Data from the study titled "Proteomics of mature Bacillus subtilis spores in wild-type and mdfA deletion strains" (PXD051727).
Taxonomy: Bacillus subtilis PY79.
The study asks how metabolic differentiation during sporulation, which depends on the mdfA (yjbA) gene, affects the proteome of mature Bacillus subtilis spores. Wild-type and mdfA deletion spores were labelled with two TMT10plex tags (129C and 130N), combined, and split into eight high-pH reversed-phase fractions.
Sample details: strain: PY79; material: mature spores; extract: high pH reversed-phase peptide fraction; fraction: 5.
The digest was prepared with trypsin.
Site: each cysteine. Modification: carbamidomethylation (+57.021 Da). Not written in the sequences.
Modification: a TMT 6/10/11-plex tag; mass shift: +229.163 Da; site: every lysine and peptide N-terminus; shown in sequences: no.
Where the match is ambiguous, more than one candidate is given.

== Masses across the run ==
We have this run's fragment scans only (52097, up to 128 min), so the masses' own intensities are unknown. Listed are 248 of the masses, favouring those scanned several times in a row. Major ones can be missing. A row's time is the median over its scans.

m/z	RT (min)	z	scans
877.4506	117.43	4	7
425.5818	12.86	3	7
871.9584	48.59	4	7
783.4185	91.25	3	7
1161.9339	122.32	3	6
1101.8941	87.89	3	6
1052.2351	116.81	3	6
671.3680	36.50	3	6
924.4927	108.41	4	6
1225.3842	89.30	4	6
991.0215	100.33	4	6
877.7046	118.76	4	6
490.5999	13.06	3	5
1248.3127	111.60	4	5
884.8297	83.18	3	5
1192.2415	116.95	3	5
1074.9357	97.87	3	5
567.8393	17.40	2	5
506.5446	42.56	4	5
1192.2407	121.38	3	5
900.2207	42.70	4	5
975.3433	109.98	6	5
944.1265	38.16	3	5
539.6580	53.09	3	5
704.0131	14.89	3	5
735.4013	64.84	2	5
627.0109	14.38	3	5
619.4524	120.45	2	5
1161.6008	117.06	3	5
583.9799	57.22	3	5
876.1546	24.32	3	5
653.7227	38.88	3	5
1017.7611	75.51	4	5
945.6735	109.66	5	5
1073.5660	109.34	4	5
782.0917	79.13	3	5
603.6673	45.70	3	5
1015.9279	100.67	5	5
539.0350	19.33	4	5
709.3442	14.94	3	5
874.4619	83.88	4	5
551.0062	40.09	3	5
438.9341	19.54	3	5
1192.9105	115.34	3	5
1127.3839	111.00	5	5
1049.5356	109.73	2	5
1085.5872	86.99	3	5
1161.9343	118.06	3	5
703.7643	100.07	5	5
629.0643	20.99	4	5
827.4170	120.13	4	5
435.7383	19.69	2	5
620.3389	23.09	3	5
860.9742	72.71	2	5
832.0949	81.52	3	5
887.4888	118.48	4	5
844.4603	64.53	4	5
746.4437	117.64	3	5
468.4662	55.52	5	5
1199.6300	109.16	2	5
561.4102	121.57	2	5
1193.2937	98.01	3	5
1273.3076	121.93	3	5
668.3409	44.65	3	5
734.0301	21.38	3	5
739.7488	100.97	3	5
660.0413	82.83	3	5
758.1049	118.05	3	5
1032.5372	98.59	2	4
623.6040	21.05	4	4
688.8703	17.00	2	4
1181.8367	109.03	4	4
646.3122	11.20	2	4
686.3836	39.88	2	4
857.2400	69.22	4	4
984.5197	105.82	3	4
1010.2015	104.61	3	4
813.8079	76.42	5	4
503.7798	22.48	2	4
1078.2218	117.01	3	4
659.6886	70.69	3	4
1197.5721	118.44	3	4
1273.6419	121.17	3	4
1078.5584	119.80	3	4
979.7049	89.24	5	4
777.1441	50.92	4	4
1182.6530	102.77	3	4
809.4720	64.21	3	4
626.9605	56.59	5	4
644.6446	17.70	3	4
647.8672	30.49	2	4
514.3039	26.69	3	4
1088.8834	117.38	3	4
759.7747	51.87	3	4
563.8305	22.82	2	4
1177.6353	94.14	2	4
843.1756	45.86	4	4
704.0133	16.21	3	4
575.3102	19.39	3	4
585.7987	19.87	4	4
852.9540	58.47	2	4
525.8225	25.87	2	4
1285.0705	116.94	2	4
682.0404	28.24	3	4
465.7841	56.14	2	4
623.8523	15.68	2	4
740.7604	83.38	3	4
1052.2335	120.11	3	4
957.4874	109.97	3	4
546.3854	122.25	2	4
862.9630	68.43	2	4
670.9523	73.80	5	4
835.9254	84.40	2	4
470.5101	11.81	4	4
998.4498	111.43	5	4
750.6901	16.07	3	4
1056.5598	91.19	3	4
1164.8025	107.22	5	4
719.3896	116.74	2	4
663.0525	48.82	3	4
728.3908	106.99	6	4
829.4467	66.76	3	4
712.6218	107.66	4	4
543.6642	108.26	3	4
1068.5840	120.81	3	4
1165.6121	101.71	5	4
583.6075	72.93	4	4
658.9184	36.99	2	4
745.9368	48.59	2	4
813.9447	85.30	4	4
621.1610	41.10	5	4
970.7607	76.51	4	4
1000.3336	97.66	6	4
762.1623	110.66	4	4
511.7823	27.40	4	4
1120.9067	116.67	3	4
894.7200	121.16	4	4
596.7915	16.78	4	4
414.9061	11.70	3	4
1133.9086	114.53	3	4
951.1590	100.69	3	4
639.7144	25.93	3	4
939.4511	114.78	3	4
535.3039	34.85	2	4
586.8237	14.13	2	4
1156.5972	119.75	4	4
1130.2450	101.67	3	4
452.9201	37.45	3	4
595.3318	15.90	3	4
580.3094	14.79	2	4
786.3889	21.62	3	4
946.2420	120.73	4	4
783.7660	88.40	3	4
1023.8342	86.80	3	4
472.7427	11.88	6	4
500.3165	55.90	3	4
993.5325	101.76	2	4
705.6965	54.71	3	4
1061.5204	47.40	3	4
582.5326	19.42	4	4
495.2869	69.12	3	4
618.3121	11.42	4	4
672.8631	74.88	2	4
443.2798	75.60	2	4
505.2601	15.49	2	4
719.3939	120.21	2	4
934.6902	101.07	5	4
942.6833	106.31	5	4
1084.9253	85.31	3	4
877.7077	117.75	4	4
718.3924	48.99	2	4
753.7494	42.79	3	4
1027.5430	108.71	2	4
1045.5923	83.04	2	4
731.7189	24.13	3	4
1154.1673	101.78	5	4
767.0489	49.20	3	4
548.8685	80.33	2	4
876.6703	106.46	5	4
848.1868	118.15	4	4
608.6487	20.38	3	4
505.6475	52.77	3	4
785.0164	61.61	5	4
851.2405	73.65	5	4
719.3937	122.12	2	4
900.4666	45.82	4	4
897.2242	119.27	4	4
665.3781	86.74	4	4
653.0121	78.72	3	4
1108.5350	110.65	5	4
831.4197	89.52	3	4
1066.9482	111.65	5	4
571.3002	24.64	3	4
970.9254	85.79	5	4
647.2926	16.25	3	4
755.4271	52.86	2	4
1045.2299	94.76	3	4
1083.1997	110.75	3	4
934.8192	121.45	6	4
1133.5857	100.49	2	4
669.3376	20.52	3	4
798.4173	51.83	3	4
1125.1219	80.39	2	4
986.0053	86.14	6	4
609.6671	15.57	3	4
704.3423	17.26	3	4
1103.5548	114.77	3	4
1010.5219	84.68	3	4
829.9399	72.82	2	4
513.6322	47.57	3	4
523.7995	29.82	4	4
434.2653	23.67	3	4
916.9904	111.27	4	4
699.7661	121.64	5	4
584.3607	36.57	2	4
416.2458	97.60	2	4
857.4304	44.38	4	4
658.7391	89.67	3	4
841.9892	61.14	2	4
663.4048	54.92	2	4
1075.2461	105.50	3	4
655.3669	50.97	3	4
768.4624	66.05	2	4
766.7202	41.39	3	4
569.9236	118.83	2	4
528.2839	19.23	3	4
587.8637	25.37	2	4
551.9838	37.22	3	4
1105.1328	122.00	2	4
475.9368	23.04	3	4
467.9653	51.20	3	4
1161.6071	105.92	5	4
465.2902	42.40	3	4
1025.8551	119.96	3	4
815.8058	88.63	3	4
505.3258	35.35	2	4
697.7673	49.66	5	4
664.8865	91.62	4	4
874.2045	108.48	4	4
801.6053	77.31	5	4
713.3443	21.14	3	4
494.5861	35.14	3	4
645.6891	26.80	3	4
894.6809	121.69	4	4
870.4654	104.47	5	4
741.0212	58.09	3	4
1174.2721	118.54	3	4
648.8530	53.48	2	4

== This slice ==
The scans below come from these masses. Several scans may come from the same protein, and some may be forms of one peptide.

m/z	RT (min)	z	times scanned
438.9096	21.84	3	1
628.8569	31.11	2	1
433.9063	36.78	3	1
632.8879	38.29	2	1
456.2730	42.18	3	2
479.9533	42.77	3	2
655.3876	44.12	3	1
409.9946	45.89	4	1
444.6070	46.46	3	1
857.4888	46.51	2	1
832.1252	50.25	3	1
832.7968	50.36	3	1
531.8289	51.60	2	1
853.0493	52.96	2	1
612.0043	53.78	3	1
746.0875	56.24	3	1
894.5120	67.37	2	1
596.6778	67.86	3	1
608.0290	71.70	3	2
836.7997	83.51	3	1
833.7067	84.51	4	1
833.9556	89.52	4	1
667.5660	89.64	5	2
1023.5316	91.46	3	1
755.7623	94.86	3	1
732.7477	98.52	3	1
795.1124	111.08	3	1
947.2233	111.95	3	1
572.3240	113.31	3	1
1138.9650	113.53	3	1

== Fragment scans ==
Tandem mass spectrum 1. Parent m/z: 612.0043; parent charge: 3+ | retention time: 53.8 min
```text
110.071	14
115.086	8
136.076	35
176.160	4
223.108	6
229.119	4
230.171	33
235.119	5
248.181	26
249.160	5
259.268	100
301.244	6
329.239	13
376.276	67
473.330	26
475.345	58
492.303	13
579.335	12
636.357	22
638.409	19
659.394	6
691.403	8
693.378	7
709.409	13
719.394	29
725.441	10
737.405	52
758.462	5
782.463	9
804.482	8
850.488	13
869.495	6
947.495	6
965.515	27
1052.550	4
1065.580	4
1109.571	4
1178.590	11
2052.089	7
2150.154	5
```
What each peak is:
* 376.276 = y1 +K
* 475.345 = y2 +V
* 638.409 = y3 +Y
* 725.441 = y4 +S
* 782.463 = y5 +G
* 869.495 = y6 +S
* 329.239 = b1 +V
* 492.303 = b2 +Y
* 579.335 = b3 +S
* 636.357 = b4 +G
* 737.405 = b5 +T
* 850.488 = b6 +L
* 965.515 = b7 +D
* 1052.550 = b8 +S
* 1109.571 = b9 +G
* 719.394 = b5-H2O
* 1178.590 = b10-H2O
* 301.244 = a1
* 709.409 = a5
* 229.119 = internal LD
* 136.076 = imm Y
* 230.171 = whole tag
Proposed sequence: VYSGTLDSGSYVK (firm, 99%)

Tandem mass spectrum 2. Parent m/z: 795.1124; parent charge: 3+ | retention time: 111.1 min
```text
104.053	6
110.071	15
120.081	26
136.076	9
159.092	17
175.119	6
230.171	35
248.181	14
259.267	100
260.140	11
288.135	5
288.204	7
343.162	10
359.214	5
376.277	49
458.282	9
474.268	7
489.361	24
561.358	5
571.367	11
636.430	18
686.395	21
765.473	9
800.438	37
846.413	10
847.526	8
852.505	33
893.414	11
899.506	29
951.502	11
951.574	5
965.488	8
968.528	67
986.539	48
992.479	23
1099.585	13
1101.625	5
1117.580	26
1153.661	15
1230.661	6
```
What each peak is:
* 376.277 = y1 +K
* 489.361 = y2 +I
* 636.430 = y3 +F
* 765.473 = y4 +E
* 852.505 = y5 +S
* 951.574 = y6 +V
* 1153.661 = y8 +TT
* 359.214 = b1 +E
* 458.282 = b2 +V
* 571.367 = b3 +L
* 686.395 = b4 +D
* 800.438 = b5 +N
* 899.506 = b6 +V
* 986.539 = b7 +S
* 1117.580 = b8 +M
* 1230.661 = b9 +I
* 968.528 = b7-H2O
* 343.162 = internal LDN
* 104.053 = imm M
* 120.081 = imm F
* 230.171 = whole tag
Proposed sequence: EVLDNVSMITTVSEFIK (firm, 99%)

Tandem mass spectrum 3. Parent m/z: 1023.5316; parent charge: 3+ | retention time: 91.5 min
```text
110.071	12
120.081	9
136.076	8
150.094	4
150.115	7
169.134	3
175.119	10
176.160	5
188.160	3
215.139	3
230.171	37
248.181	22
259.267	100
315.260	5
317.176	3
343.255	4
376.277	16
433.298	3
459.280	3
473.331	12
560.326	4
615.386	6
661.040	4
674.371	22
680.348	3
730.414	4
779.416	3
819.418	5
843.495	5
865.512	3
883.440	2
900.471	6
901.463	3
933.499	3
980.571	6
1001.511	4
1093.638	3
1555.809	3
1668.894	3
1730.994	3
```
What each peak is:
* 175.119 = y1 +R
* 615.386 = y5
* 730.414 = y6 +D
* 843.495 = y7 +L
* 980.571 = y8 +H
* 1093.638 = y9 +L
* 459.280 = b2 +TQ
* 560.326 = b3 +T
* 674.371 = b4 +N
* 900.471 = b6 +PE
* 1001.511 = b7 +T
* 883.440 = b6-NH3
* 110.071 = imm H
* 230.171 = whole tag
Proposed sequence: TQTNPETGQTIISGMGELHLDIIVDR as its M+1 isotope (tentative, 50%); or TQTNPETGQ(+0.98)TIISGMGELHLDIIVDR (speculative, 35%)

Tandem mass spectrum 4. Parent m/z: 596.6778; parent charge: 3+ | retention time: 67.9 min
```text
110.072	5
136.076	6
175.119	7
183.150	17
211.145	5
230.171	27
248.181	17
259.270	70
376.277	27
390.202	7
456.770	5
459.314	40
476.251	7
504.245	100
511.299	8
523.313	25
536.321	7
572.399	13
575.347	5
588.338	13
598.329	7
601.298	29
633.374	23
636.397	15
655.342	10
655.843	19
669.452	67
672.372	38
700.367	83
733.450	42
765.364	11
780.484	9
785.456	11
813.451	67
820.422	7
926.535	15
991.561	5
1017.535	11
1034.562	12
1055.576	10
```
What each peak is:
* 376.277 = y1 +K
* 523.313 = y2 +M(+15.99)
* 636.397 = y3 +I
* 733.450 = y4 +P
* 390.202 = b1 +C
* 504.245 = b2 +N
* 601.298 = b3 +P
* 700.367 = b4 +V
* 813.451 = b5 +L
* 926.535 = b6 +L
* 1055.576 = b7 +E
* 459.314 = y2-CH4SO
* 572.399 = y3-CH4SO
* 669.452 = y4-CH4SO
* 536.321 = y7-NH3(2+)
* 476.251 = a2
* 672.372 = a4
* 785.456 = a5
* 575.347 = prec-CH4SO(3+)
* 183.150 = internal PI-CO
* 211.145 = internal PI
* 230.171 = whole tag
Proposed sequence: CNPVLLEPIM(+15.99)K (firm, 99%)

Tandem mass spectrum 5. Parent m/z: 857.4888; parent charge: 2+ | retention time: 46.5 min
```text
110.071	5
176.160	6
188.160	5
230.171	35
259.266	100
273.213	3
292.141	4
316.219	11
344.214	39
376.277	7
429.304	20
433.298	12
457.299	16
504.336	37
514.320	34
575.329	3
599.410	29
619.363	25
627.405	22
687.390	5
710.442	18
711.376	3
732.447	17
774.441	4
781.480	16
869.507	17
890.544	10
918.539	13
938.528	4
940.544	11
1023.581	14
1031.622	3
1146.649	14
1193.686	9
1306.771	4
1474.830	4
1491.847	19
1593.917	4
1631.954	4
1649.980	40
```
What each peak is:
* 376.277 = y1 +K
* 433.298 = y2 +G
* 504.336 = y3 +A
* 619.363 = y4 +D
* 732.447 = y5 +I
* 869.507 = y6 +H
* 940.544 = y7 +A
* 344.214 = b1 +N
* 457.299 = b2 +I
* 514.320 = b3 +G
* 627.405 = b4 +I
* 774.441 = b5 +M(+15.99)
* 1023.581 = y8-CH4SO
* 1193.686 = y10-CH4SO
* 1306.771 = y11-CH4SO
* 710.442 = b5-CH4SO
* 781.480 = b6-CH4SO
* 918.539 = b7-CH4SO
* 1031.622 = b8-CH4SO
* 1146.649 = b9-CH4SO
* 316.219 = a1
* 429.304 = a2
* 599.410 = a4
* 110.071 = imm H
* 230.171 = whole tag
Proposed sequence: NIGIM(+15.99)AHIDAGK (firm, 99%)

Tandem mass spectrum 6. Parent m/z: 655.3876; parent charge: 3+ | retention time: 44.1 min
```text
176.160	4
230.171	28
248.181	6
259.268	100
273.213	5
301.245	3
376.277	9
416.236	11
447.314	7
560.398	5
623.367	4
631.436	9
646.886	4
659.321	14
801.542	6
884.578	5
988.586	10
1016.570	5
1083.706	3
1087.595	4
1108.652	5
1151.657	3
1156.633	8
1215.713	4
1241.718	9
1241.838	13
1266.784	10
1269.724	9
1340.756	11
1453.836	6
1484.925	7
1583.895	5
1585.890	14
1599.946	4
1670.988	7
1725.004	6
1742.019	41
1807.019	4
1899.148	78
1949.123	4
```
What each peak is:
* 376.277 = y1 +K
* 447.314 = y2 +A
* 560.398 = y3 +L
* 631.436 = y4 +A
* 801.542 = y6 +GI
* 416.236 = b2 +AD
* 659.321 = b4 +QD
* 884.578 = y7-CH4SO
* 1241.838 = y8-CH4SO
* 1484.925 = y10-CH4SO
* 1599.946 = y11-CH4SO
* 1156.633 = b7-CH4SO
* 1269.724 = b8-CH4SO
* 1340.756 = b9-CH4SO
* 1453.836 = b10-CH4SO
* 273.213 = a1
* 230.171 = whole tag
Proposed sequence: ADQDKM(+15.99)GIALAK (good, 90%)

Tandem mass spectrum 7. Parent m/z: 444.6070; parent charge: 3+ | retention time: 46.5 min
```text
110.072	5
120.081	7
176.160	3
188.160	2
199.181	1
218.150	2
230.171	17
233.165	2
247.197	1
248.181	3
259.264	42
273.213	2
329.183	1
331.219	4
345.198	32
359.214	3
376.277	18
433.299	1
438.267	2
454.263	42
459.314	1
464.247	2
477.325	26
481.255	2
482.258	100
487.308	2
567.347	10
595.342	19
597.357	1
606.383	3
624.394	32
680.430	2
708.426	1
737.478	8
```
What each peak is:
* 376.277 = y1 +K
* 477.325 = y2 +T
* 624.394 = y3 +F
* 737.478 = y4 +I
* 345.198 = b1 +D
* 482.258 = b2 +H
* 595.342 = b3 +I
* 708.426 = b4 +I
* 459.314 = y2-H2O
* 606.383 = y3-H2O
* 464.247 = b2-H2O
* 454.263 = a2
* 567.347 = a3
* 680.430 = a4
* 110.072 = imm H
* 120.081 = imm F
* 230.171 = whole tag
Proposed sequence: DHIIFTK (firm, 99%)

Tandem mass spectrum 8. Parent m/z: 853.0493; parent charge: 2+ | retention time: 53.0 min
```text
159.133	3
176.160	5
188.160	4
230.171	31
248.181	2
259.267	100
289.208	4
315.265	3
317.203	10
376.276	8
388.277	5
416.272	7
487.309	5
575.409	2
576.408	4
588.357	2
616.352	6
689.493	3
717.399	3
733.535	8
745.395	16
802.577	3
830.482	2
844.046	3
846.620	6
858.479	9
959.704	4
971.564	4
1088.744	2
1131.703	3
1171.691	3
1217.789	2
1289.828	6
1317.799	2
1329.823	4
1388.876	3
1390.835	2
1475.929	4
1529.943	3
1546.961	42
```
What each peak is:
* 376.276 = y1 +K
* 733.535 = y2 +K
* 846.620 = y3 +I
* 959.704 = y4 +I
* 1088.744 = y5 +E
* 1217.789 = y6 +E
* 317.203 = b1 +S
* 416.272 = b2 +V
* 487.309 = b3 +A
* 616.352 = b4 +E
* 745.395 = b5 +E
* 858.479 = b6 +I
* 971.564 = b7 +I
* 289.208 = a1
* 388.277 = a2
* 588.357 = a4
* 717.399 = a5
* 830.482 = a6
* 230.171 = whole tag
Proposed sequence: SVAEEIIKK as its M+1 isotope (firm, 99%)

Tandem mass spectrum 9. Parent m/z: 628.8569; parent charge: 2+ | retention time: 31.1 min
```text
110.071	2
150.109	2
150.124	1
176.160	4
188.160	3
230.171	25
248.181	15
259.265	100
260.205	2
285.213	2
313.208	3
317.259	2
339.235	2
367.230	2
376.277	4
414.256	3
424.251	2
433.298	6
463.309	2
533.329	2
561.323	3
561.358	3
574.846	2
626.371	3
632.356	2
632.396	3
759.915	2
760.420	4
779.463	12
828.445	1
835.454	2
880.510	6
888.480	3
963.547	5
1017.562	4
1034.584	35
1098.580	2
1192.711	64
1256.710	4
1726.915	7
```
What each peak is:
* 376.277 = y1 +K
* 433.298 = y2 +G
* 561.358 = y3 +Q
* 632.396 = y4 +A
* 779.463 = y5 +F
* 880.510 = y6 +T
* 414.256 = b2-CH4SO
* 561.323 = b3-CH4SO
* 760.420 = b5-CH4SO
* 1256.710 = prec
* 230.171 = whole tag
Proposed sequence: M(+15.99)TFAQGK (good, 90%)

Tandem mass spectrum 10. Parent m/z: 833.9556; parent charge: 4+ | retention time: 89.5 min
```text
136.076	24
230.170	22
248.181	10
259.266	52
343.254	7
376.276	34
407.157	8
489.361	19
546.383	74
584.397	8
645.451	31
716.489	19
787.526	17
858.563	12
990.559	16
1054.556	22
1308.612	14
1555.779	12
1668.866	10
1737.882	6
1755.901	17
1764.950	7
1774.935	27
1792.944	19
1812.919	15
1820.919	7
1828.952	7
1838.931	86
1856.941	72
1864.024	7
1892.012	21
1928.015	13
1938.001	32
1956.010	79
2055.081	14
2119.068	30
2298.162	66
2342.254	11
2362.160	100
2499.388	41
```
What each peak is:
* 376.276 = y1 +K
* 489.361 = y2 +L
* 546.383 = y3 +G
* 645.451 = y4 +V
* 716.489 = y5 +A
* 787.526 = y6 +A
* 858.563 = y7 +A
* 343.254 = b1 +I
* 584.397 = b3 +LQ
* 1054.556 = b7
* 1555.779 = b11
* 1668.866 = b12 +I
* 1755.901 = b13 +S
* 1856.941 = b14 +T
* 1956.010 = b15 +V
* 2119.068 = b16 +Y
* 2362.160 = b19 +AGD
* 990.559 = b7-CH4SO
* 1737.882 = b13-H2O
* 1792.944 = b14-CH4SO
* 1838.931 = b14-H2O
* 1892.012 = b15-CH4SO
* 1938.001 = b15-H2O
* 2055.081 = b16-CH4SO
* 2298.162 = b19-CH4SO
* 1828.952 = a14
* 1928.015 = a15
* 407.157 = internal YAGD
* 136.076 = imm Y
* 230.170 = whole tag
Proposed sequence: ILQM(+15.99)HAN(+0.98)SREEISTVYAGDIAAAVGLK (good, 95%)

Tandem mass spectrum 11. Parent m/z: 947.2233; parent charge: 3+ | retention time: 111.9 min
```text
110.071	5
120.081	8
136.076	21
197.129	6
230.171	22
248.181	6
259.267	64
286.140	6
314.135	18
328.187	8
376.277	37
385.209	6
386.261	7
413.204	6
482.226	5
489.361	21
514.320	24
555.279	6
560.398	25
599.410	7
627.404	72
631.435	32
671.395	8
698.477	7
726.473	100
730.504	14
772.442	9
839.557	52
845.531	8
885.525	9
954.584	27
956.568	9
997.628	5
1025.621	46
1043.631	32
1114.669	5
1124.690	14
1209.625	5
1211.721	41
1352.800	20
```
What each peak is:
* 376.277 = y1 +K
* 489.361 = y2 +I
* 560.398 = y3 +A
* 631.435 = y4 +A
* 730.504 = y5 +V
* 845.531 = y6 +D
* 1043.631 = y8 +PT
* 1114.669 = y9 +A
* 1211.721 = y10 +P
* 386.261 = b2 +GV
* 514.320 = b3 +Q
* 627.404 = b4 +L
* 726.473 = b5 +V
* 839.557 = b6 +L
* 954.584 = b7 +D
* 1025.621 = b8 +A
* 1124.690 = b9 +V
* 1352.800 = b11 +LD
* 599.410 = a4
* 698.477 = a5
* 997.628 = a8
* 286.140 = internal DAV
* 314.135 = internal PTD
* 328.187 = internal VLD
* 413.204 = internal PTDV
* 482.226 = internal PAPTD
* 555.279 = internal PTDVAA
* 136.076 = imm Y
* 230.171 = whole tag
Proposed sequence: GVQLVLDAVLDYLPAPTDVAAIK (firm, 99%)

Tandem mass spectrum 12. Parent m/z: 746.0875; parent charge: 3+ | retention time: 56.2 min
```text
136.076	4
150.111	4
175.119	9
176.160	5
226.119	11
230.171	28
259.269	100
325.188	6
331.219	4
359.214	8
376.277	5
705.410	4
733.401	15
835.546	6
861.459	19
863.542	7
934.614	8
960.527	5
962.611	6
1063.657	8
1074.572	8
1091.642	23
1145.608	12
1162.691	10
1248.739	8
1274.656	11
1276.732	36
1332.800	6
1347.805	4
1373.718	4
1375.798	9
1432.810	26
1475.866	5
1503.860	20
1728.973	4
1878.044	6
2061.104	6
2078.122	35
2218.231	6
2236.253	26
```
What each peak is:
* 175.119 = y1 +R
* 733.401 = y6
* 861.459 = y8 +GA
* 960.527 = y9 +V
* 1074.572 = y10 +N
* 1145.608 = y11 +A
* 1274.656 = y12 +E
* 1373.718 = y13 +V
* 1878.044 = y15 +FK
* 359.214 = b1 +E
* 863.542 = b3 +FK
* 962.611 = b4 +V
* 1091.642 = b5 +E
* 1162.691 = b6 +A
* 1276.732 = b7 +N
* 1375.798 = b8 +V
* 1432.810 = b9 +G
* 1503.860 = b10 +A
* 1728.973 = b12 +PQ
* 331.219 = a1
* 835.546 = a3
* 934.614 = a4
* 1063.657 = a5
* 1248.739 = a7
* 1347.805 = a8
* 1475.866 = a10
* 2236.253 = prec
* 226.119 = internal PQ
* 325.188 = internal PQV
* 136.076 = imm Y
* 230.171 = whole tag
Proposed sequence: EFKVEANVGAPQVAYR (firm, 99%)

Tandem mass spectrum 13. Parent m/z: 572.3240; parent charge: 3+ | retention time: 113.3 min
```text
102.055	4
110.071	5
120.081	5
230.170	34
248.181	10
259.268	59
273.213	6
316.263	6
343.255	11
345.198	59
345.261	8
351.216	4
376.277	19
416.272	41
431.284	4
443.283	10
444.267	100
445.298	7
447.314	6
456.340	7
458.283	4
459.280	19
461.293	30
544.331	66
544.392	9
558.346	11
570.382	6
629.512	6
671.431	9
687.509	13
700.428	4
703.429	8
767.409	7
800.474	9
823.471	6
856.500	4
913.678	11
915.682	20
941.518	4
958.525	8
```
What each peak is: no assignments
Proposed sequence: unassigned

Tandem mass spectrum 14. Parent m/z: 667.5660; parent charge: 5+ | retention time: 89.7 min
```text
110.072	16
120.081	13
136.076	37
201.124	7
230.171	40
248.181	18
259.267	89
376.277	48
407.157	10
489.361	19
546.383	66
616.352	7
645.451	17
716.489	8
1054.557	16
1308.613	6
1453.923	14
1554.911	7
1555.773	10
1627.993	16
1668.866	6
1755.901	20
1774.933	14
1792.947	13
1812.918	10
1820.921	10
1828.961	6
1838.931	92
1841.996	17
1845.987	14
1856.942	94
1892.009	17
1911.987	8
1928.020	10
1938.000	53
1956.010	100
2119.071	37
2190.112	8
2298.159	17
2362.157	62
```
What each peak is:
* 376.277 = y1 +K
* 489.361 = y2 +L
* 546.383 = y3 +G
* 645.451 = y4 +V
* 716.489 = y5 +A
* 1054.557 = b7
* 1555.773 = b11
* 1668.866 = b12 +I
* 1755.901 = b13 +S
* 1856.942 = b14 +T
* 1956.010 = b15 +V
* 2119.071 = b16 +Y
* 2190.112 = b17 +A
* 2362.157 = b19 +GD
* 1792.947 = b14-CH4SO
* 1838.931 = b14-H2O
* 1892.009 = b15-CH4SO
* 1938.000 = b15-H2O
* 2298.159 = b19-CH4SO
* 1928.020 = a15
* 201.124 = internal IS
* 407.157 = internal YAGD
* 110.072 = imm H
* 136.076 = imm Y
* 230.171 = whole tag
Proposed sequence: ILQM(+15.99)HAN(+0.98)SREEISTVYAGDIAAAVGLK as its M+1 isotope (fair, 80%); or ILQ(+0.98)M(+15.99)HANSREEISTVYAGDIAAAVGLK as its M+1 isotope (speculative, 10%)

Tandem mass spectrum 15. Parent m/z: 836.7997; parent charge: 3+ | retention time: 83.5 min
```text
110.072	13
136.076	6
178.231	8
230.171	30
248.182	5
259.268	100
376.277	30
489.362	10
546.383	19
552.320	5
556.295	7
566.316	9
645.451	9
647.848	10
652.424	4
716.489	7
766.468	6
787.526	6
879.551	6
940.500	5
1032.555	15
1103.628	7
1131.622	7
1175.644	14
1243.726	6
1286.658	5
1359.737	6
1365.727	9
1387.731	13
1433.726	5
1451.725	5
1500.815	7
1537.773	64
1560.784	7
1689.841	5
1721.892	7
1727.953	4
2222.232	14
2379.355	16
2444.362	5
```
Relative to scan 10, the neutral mass is about 824.42 Da lighter. Shared peaks include that scan's y1, y2, y3, y4, y5 and y6. Shifted by that mass: scan 10's b19 to 1537.773 (b12 here).
What each peak is:
* 376.277 = y1 +K
* 489.362 = y2 +L
* 546.383 = y3 +G
* 645.451 = y4 +V
* 716.489 = y5 +A
* 787.526 = y6 +A
* 1032.555 = b7
* 1131.622 = b8 +V
* 566.316 = b8(2+)
* 647.848 = b9(2+) +Y
* 1365.727 = b10 +A
* 1537.773 = b12 +GD
* 1721.892 = b14 +IA
* 1103.628 = a8
* 136.076 = imm Y
* 230.171 = whole tag
Proposed sequence: SREEISTVYAGDIAAAVGLK (good, 90%)

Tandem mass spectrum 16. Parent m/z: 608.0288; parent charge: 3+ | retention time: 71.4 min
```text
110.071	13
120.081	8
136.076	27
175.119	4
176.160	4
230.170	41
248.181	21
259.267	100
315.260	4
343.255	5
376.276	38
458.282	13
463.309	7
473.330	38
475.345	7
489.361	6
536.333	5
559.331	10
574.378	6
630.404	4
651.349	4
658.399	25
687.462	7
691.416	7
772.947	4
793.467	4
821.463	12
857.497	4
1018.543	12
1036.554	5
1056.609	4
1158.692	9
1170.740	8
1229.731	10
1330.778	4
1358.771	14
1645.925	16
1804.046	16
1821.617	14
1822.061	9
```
What each peak is:
* 376.276 = y1 +K
* 473.330 = y2 +P
* 574.378 = y3 +T
* 687.462 = y4 +L
* 343.255 = b1 +L
* 458.282 = b2 +N(+0.98)
* 559.331 = b3 +T
* 658.399 = b4 +V
* 821.463 = b5 +Y
* 1036.554 = b7 +QS
* 1018.543 = b7-H2O
* 315.260 = a1
* 630.404 = a4
* 793.467 = a5
* 136.076 = imm Y
* 230.170 = whole tag
Proposed sequence: LN(+0.98)TVYQSVLTPK (firm, 99%)

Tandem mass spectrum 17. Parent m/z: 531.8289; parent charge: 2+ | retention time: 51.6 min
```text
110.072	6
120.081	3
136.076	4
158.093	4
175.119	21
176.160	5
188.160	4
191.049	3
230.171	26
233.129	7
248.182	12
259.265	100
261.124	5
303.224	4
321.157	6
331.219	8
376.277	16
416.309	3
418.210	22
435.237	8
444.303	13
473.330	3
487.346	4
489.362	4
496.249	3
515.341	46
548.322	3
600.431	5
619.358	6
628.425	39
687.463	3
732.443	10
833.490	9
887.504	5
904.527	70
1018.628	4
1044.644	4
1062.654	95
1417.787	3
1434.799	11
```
What each peak is:
* 175.119 = y1 +R
* 435.237 = y3 +PY
* 548.322 = y4 +L
* 619.358 = y5 +A
* 732.443 = y6 +L
* 331.219 = b1 +T
* 444.303 = b2 +L
* 515.341 = b3 +A
* 628.425 = b4 +L
* 158.093 = y1-NH3
* 321.157 = y2-NH3
* 418.210 = y3-NH3
* 303.224 = a1
* 416.309 = a2
* 487.346 = a3
* 600.431 = a4
* 1062.654 = prec
* 136.076 = imm Y
* 230.171 = whole tag
Proposed sequence: TLALPYR (firm, 99%)

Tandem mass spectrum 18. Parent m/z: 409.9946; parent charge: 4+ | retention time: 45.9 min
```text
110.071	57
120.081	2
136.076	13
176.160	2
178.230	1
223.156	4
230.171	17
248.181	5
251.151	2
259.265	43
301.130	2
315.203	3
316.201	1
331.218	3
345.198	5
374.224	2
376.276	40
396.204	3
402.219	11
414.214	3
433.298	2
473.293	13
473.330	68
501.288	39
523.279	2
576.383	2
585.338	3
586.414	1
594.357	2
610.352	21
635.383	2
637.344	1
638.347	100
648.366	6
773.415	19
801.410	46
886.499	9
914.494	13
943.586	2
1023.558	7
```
What each peak is:
* 376.276 = y1 +K
* 473.330 = y2 +P
* 586.414 = y3 +L
* 345.198 = b1 +D
* 402.219 = b2 +G
* 501.288 = b3 +V
* 638.347 = b4 +H
* 801.410 = b5 +Y
* 914.494 = b6 +I
* 374.224 = a2
* 473.293 = a3
* 610.352 = a4
* 773.415 = a5
* 886.499 = a6
* 223.156 = internal IH-CO
* 251.151 = internal IH
* 301.130 = internal HY
* 414.214 = internal HYI
* 110.071 = imm H
* 136.076 = imm Y
* 230.171 = whole tag
Proposed sequence: DGVHYIHLPK (firm, 99%)

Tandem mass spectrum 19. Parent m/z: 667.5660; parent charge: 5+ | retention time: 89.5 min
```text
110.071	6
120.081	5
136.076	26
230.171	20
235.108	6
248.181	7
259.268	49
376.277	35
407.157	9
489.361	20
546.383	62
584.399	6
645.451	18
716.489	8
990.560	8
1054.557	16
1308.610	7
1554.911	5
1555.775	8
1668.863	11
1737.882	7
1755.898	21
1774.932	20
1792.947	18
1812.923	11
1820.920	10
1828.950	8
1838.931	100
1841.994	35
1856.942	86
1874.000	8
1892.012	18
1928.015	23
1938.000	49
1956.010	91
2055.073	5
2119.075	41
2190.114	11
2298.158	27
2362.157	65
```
What each peak is:
* 376.277 = y1 +K
* 489.361 = y2 +L
* 546.383 = y3 +G
* 645.451 = y4 +V
* 716.489 = y5 +A
* 584.399 = b3 +ILQ
* 1054.557 = b7
* 1555.775 = b11
* 1668.863 = b12 +I
* 1755.898 = b13 +S
* 1856.942 = b14 +T
* 1956.010 = b15 +V
* 2119.075 = b16 +Y
* 2190.114 = b17 +A
* 2362.157 = b19 +GD
* 990.560 = b7-CH4SO
* 1737.882 = b13-H2O
* 1792.947 = b14-CH4SO
* 1838.931 = b14-H2O
* 1892.012 = b15-CH4SO
* 1938.000 = b15-H2O
* 2055.073 = b16-CH4SO
* 2298.158 = b19-CH4SO
* 1828.950 = a14
* 1928.015 = a15
* 235.108 = internal YA
* 407.157 = internal YAGD
* 110.071 = imm H
* 136.076 = imm Y
* 230.171 = whole tag
Proposed sequence: ILQM(+15.99)HAN(+0.98)SREEISTVYAGDIAAAVGLK as its M+1 isotope (good, 90%)

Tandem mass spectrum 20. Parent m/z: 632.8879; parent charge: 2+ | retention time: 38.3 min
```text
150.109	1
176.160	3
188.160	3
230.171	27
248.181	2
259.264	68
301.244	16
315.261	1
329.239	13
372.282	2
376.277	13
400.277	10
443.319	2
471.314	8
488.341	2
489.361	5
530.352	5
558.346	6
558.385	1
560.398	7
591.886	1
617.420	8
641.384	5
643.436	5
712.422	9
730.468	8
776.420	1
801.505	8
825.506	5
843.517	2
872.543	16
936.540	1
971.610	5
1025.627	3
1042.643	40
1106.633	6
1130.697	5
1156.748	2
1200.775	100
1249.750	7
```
What each peak is:
* 376.277 = y1 +K
* 489.361 = y2 +L
* 560.398 = y3 +A
* 936.540 = y7
* 329.239 = b1 +V
* 400.277 = b2 +A
* 471.314 = b3 +A
* 558.346 = b4 +S
* 776.420 = b6 +M(+15.99)A
* 643.436 = y4-CH4SO
* 730.468 = y5-CH4SO
* 801.505 = y6-CH4SO
* 872.543 = y7-CH4SO
* 641.384 = b5-CH4SO
* 712.422 = b6-CH4SO
* 825.506 = b7-CH4SO
* 301.244 = a1
* 372.282 = a2
* 443.319 = a3
* 530.352 = a4
* 230.171 = whole tag
Proposed sequence: VAASM(+15.99)ALK (firm, 99%)

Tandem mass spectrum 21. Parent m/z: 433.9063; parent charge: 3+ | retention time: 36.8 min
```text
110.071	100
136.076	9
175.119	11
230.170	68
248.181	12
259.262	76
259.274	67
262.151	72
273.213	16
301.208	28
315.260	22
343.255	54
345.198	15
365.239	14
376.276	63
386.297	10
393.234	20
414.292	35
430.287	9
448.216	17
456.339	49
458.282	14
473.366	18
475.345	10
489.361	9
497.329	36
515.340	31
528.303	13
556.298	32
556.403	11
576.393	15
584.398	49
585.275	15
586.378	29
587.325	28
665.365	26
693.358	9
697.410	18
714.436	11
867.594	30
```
What each peak is:
* 175.119 = y1 +R
* 262.151 = y2 +S
* 448.216 = y4 +AN(+0.98)
* 585.275 = y5 +H
* 343.255 = b1 +I
* 456.339 = b2 +L
* 584.398 = b3 +Q
* 315.260 = a1
* 556.403 = a3
* 110.071 = imm H
* 230.170 = whole tag
Proposed sequence: ILQMHAN(+0.98)SR (firm, 98%)

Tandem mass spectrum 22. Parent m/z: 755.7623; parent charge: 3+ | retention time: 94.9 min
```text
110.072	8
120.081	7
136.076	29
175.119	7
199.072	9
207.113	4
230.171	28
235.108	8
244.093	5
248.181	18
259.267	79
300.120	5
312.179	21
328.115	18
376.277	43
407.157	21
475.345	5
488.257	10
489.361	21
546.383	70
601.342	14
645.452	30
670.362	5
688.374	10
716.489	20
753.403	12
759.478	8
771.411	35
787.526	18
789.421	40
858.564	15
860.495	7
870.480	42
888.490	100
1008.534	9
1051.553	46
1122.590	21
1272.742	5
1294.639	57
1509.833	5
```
Compared with scan 15, this peptide measures about 243.11 Da lighter. Shared peaks include scan 15's y1, y2, y3, y4, y5 and y6. Moved by the same mass: scan 15's b8 to 888.490 (b6 here), b10 to 1122.590 (b8 here), b12 to 1294.639 (b10 here).
What each peak is:
* 376.277 = y1 +K
* 489.361 = y2 +L
* 546.383 = y3 +G
* 645.452 = y4 +V
* 716.489 = y5 +A
* 787.526 = y6 +A
* 858.564 = y7 +A
* 488.257 = b2 +EE
* 601.342 = b3 +I
* 688.374 = b4 +S
* 789.421 = b5 +T
* 888.490 = b6 +V
* 1051.553 = b7 +Y
* 1122.590 = b8 +A
* 1294.639 = b10 +GD
* 670.362 = b4-H2O
* 771.411 = b5-H2O
* 870.480 = b6-H2O
* 860.495 = a6
* 207.113 = internal YA-CO
* 235.108 = internal YA
* 244.093 = internal AGD
* 407.157 = internal YAGD
* 136.076 = imm Y
* 230.171 = whole tag
Proposed sequence: EEISTVYAGDIAAAVGLK (firm, 99%)

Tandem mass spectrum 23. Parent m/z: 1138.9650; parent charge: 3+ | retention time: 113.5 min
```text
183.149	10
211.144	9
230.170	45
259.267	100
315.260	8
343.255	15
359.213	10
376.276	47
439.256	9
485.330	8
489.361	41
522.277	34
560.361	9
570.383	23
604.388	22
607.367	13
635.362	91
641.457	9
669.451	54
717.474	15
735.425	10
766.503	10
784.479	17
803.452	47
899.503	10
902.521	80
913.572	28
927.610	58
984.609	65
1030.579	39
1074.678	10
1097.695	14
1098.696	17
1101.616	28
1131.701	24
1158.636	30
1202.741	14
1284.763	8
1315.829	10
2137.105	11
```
What each peak is:
* 376.276 = y1 +K
* 489.361 = y2 +I
* 604.388 = y3 +D
* 717.474 = y4 +I
* 927.610 = y6 +PL
* 1074.678 = y7 +F
* 1131.701 = y8 +G
* 1202.741 = y9 +A
* 1315.829 = y10 +L
* 359.213 = b1 +E
* 522.277 = b2 +Y
* 635.362 = b3 +I
* 803.452 = b5 +PA
* 902.521 = b6 +V
* 1030.579 = b7 +Q
* 1101.616 = b8 +A
* 1158.636 = b9 +G
* 607.367 = a3
* 183.149 = internal IP-CO
* 211.144 = internal IP
* 439.256 = internal PLID
* 230.170 = whole tag
Proposed sequence: EYIPAVQAGLEDALEN(+0.98)GVLAGFPLIDIK (good, 85%)

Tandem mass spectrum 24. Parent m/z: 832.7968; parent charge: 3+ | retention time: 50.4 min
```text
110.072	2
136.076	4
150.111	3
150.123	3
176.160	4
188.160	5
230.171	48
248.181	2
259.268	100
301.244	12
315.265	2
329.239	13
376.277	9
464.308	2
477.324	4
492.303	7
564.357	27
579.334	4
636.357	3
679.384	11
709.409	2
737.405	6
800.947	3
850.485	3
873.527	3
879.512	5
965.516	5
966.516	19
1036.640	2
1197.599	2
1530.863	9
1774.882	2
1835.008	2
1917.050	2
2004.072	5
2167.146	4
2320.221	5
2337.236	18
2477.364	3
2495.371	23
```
What each peak is:
* 376.277 = y1 +K
* 477.324 = y2 +T
* 564.357 = y3 +S
* 679.384 = y4 +N(+0.98)
* 1036.640 = y5 +K
* 329.239 = b1 +V
* 492.303 = b2 +Y
* 579.334 = b3 +S
* 636.357 = b4 +G
* 737.405 = b5 +T
* 850.485 = b6 +L
* 965.516 = b7 +D
* 301.244 = a1
* 464.308 = a2
* 709.409 = a5
* 136.076 = imm Y
* 230.171 = whole tag
* 966.516 = b7 iso1
Proposed sequence: VYSGTLDSGSYVKN(+0.98)STK as its M+2 isotope (good, 90%)

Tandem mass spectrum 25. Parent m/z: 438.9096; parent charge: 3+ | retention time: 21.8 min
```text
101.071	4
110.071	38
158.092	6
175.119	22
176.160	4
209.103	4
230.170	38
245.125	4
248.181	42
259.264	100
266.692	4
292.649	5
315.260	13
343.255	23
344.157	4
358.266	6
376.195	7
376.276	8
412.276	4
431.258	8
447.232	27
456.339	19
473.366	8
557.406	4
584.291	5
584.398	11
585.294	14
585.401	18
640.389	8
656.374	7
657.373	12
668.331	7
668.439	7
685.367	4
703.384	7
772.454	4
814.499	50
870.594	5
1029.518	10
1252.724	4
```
Compared with scan 21, the neutral mass is about 15.01 Da heavier. Shared peaks include scan 21's b1, b2, b3 and y1.
What each peak is:
* 175.119 = y1 +R
* 376.195 = y3 +NS
* 447.232 = y4 +A
* 584.291 = y5 +H
* 292.649 = y5(2+)
* 343.255 = b1 +I
* 456.339 = b2 +L
* 584.398 = b3 +Q
* 158.092 = y1-NH3
* 245.125 = y2-NH3
* 315.260 = a1
* 101.071 = imm Q
* 110.071 = imm H
* 230.170 = whole tag
Proposed sequence: ILQM(+15.99)HANSR (firm, 99%)

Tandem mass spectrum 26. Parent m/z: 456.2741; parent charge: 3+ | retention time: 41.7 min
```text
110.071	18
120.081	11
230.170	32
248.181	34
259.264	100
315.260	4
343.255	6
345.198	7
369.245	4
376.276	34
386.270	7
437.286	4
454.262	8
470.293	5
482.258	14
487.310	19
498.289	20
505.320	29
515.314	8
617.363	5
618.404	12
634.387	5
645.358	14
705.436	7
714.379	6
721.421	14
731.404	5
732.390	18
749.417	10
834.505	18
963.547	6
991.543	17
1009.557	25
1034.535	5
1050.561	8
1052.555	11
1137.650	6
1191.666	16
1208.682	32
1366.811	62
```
What each peak is:
* 376.276 = y1 +K
* 505.320 = y2 +E
* 618.404 = y3 +L
* 705.436 = y4 +S
* 386.270 = b1 +R
* 515.314 = b2 +E
* 749.417 = b4 +FS
* 991.543 = b6 +LE
* 487.310 = y2-H2O
* 498.289 = b2-NH3
* 645.358 = b3-NH3
* 731.404 = b4-H2O
* 732.390 = b4-NH3
* 634.387 = a3
* 721.421 = a4
* 963.547 = a6
* 1366.811 = prec
* 120.081 = imm F
* 230.170 = whole tag
Proposed sequence: REFSLEK (firm, 99%)

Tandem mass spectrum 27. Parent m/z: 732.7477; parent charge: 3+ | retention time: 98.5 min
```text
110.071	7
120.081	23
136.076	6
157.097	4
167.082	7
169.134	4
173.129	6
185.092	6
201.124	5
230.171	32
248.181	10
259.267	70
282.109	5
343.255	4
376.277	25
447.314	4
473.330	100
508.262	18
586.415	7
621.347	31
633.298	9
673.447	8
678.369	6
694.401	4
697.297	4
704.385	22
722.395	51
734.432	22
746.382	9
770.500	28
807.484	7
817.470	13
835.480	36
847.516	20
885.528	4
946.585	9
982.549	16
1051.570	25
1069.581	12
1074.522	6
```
What each peak is:
* 376.277 = y1 +K
* 473.330 = y2 +P
* 586.415 = y3 +L
* 673.447 = y4 +S
* 770.500 = y5 +P
* 885.528 = y6 +D
* 508.262 = b2 +YD
* 621.347 = b3 +L
* 722.395 = b4 +T
* 835.480 = b5 +I
* 982.549 = b6 +F
* 1069.581 = b7 +S
* 704.385 = b4-H2O
* 817.470 = b5-H2O
* 1051.570 = b7-H2O
* 694.401 = a4
* 807.484 = a5
* 157.097 = internal PS-CO
* 167.082 = internal PS-H2O
* 173.129 = internal SI-CO
* 185.092 = internal PS
* 201.124 = internal SI
* 120.081 = imm F
* 136.076 = imm Y
* 230.171 = whole tag
Proposed sequence: YDLTIFSIEDPSLPK (firm, 99%)

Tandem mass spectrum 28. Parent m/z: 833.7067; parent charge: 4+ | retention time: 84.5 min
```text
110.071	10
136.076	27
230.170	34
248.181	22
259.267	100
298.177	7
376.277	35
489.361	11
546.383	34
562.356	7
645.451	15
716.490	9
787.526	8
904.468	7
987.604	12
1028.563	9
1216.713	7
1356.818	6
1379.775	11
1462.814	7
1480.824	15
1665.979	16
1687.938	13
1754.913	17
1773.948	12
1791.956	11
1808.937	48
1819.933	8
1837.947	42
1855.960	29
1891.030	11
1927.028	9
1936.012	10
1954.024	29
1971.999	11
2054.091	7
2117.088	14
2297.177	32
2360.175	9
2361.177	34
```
Against scan 10, the neutral mass is about 1.00 Da lighter. The peaks in common include that scan's y1, y2, y3, y4, y5 and y6. Moved by the same mass: scan 10's b13 to 1754.913, b14 to 1855.960, b19 to 2361.177.
What each peak is:
* 376.277 = y1 +K
* 489.361 = y2 +L
* 546.383 = y3 +G
* 645.451 = y4 +V
* 716.490 = y5 +A
* 787.526 = y6 +A
* 1754.913 = b13
* 1855.960 = b14 +T
* 2361.177 = b19
* 1791.956 = b14-CH4SO
* 1837.947 = b14-H2O
* 1891.030 = b15-CH4SO
* 2054.091 = b16-CH4SO
* 2297.177 = b19-CH4SO
* 110.071 = imm H
* 136.076 = imm Y
* 230.170 = whole tag
Proposed sequence: ILQM(+15.99)HANSREEISTVYAGDIAAAVGLK (good, 90%)

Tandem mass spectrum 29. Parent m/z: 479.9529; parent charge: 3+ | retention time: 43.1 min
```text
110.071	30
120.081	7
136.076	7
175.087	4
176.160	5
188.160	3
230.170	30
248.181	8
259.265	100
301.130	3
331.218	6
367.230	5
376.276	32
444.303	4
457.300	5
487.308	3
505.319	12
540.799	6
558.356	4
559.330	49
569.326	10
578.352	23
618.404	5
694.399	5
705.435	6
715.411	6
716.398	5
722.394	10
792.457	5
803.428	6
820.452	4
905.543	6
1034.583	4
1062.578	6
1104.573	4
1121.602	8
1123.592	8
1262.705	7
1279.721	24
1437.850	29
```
Against scan 26, the neutral mass is about 71.04 Da heavier. Shared peaks include scan 26's y1, y2, y3 and y4. Shifted by that mass: scan 26's b4 to 820.452 (b5 here), b6 to 1062.578 (b7 here).
What each peak is:
* 376.276 = y1 +K
* 505.319 = y2 +E
* 618.404 = y3 +L
* 705.435 = y4 +S
* 569.326 = y7(2+) +REF
* 820.452 = b5
* 1062.578 = b7 +LE
* 487.308 = y2-H2O
* 715.411 = b4-H2O
* 716.398 = b4-NH3
* 803.428 = b5-NH3
* 558.356 = a3
* 792.457 = a5
* 1034.583 = a7
* 1437.850 = prec
* 120.081 = imm F
* 230.170 = whole tag
Proposed sequence: AREFSLEK (firm, 99%)

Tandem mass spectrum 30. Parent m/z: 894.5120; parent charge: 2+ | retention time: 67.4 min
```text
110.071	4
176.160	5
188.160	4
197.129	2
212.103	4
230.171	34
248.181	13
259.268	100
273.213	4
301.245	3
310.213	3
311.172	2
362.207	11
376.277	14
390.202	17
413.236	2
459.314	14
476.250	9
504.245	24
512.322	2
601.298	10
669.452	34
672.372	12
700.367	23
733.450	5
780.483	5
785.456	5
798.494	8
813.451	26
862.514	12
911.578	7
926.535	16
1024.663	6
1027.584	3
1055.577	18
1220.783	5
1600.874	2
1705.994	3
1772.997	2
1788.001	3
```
The same neutral mass as scan 4, in a different charge state and at about the same time. The peaks in common include that scan's b2, b3, b4, b5, b6, b7, y1 and y4.
What each peak is:
* 376.277 = y1 +K
* 733.450 = y4 +PIM(+15.99)
* 390.202 = b1 +C
* 504.245 = b2 +N
* 601.298 = b3 +P
* 700.367 = b4 +V
* 813.451 = b5 +L
* 926.535 = b6 +L
* 1055.577 = b7 +E
* 459.314 = y2-CH4SO
* 669.452 = y4-CH4SO
* 798.494 = y5-CH4SO
* 911.578 = y6-CH4SO
* 1024.663 = y7-CH4SO
* 1220.783 = y9-CH4SO
* 362.207 = a1
* 476.250 = a2
* 672.372 = a4
* 785.456 = a5
* 1027.584 = a7
* 862.514 = prec-CH4SO(2+)
* 310.213 = internal PVL
* 311.172 = internal NPV
* 230.171 = whole tag
Proposed sequence: CNPVLLEPIM(+15.99)K (firm, 99%)

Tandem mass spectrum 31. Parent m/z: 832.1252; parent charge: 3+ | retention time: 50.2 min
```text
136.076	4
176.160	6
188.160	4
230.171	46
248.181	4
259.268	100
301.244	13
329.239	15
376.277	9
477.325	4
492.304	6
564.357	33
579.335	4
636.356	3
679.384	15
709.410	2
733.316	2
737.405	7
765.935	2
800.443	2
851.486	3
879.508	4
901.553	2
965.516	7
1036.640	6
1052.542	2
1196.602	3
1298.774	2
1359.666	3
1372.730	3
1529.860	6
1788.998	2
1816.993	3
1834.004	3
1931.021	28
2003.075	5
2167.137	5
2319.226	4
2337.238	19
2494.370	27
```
Against scan 1, the neutral mass is about 660.36 Da heavier. Recurring here: scan 1's b1, b2, b3, b4, b5, b7, b8 and y1. Shifted by that mass: scan 1's y3 to 1298.774 (y7 here), y6 to 1529.860 (y10 here).
What each peak is:
* 376.277 = y1 +K
* 477.325 = y2 +T
* 564.357 = y3 +S
* 679.384 = y4 +N(+0.98)
* 1036.640 = y5 +K
* 1298.774 = y7 +YV
* 1529.860 = y10 +SGS
* 2003.075 = y15
* 329.239 = b1 +V
* 492.304 = b2 +Y
* 579.335 = b3 +S
* 636.356 = b4 +G
* 737.405 = b5 +T
* 965.516 = b7 +LD
* 1052.542 = b8 +S
* 1196.602 = b10 +GS
* 1359.666 = b11 +Y
* 1931.021 = b14 +VKN(+0.98)
* 301.244 = a1
* 709.410 = a5
* 2494.370 = prec
* 136.076 = imm Y
* 230.171 = whole tag
Proposed sequence: VYSGTLDSGSYVKN(+0.98)STK (firm, 99%)

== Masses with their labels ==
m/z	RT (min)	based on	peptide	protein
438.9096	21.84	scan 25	ILQM(+15.99)HANSR	fusA
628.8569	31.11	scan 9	M(+15.99)TFAQGK	ytcC
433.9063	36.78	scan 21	ILQMHAN(+0.98)SR	fusA
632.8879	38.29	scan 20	VAASM(+15.99)ALK	fusA
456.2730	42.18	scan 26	REFSLEK	fusA
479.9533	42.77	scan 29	AREFSLEK	fusA
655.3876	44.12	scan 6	ADQDKM(+15.99)GIALAK	fusA
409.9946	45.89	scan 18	DGVHYIHLPK	ytcC
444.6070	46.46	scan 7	DHIIFTK	ytcC
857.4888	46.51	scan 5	NIGIM(+15.99)AHIDAGK	fusA
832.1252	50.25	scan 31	VYSGTLDSGSYVKN(+0.98)STK	fusA
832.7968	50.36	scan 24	VYSGTLDSGSYVKN(+0.98)STK as its M+2 isotope	fusA
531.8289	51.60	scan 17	TLALPYR	ytcC
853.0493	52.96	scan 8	SVAEEIIKK as its M+1 isotope	fusA
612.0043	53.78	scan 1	VYSGTLDSGSYVK	fusA
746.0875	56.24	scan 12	EFKVEANVGAPQVAYR	fusA
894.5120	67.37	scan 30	CNPVLLEPIM(+15.99)K	fusA
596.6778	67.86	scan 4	CNPVLLEPIM(+15.99)K	fusA
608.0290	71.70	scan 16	LN(+0.98)TVYQSVLTPK	ytcC
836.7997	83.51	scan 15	SREEISTVYAGDIAAAVGLK	fusA
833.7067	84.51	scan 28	ILQM(+15.99)HANSREEISTVYAGDIAAAVGLK	fusA
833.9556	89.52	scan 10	ILQM(+15.99)HAN(+0.98)SREEISTVYAGDIAAAVGLK	fusA
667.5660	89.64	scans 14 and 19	ILQM(+15.99)HAN(+0.98)SREEISTVYAGDIAAAVGLK as its M+1 isotope	fusA
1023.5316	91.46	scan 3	TQTNPETGQTIISGMGELHLDIIVDR as its M+1 isotope (uncertain)	fusA
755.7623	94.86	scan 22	EEISTVYAGDIAAAVGLK	fusA
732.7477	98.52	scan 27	YDLTIFSIEDPSLPK	ytcC
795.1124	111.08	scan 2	EVLDNVSMITTVSEFIK	ytcC
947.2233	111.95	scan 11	GVQLVLDAVLDYLPAPTDVAAIK	fusA
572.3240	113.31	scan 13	no label	-
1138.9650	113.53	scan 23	EYIPAVQAGLEDALEN(+0.98)GVLAGFPLIDIK	fusA

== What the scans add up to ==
- Scans 1, 3, 4, 5, 6, 8, 10, 11, 12, 14, 15, 19, 20, 21, 22, 23, 24, 25, 26, 28, 29, 30 and 31: 17 peptides of Elongation factor G (fusA, P80868). These scans cover residues 2-9, 12-23, 266-288, 329-345, 354-380, 417-428, 438-463, 467-482, 535-562, 582-589, 595-605 and 680-688 of its 692 residues.
- Scans 2, 7, 9, 16, 17, 18 and 27: 7 peptides of Putative glycosyltransferase YtcC (ytcC, O34413). These scans cover residues 36-50, 55-64, 118-141, 247-260 and 369-380 of its 407 residues.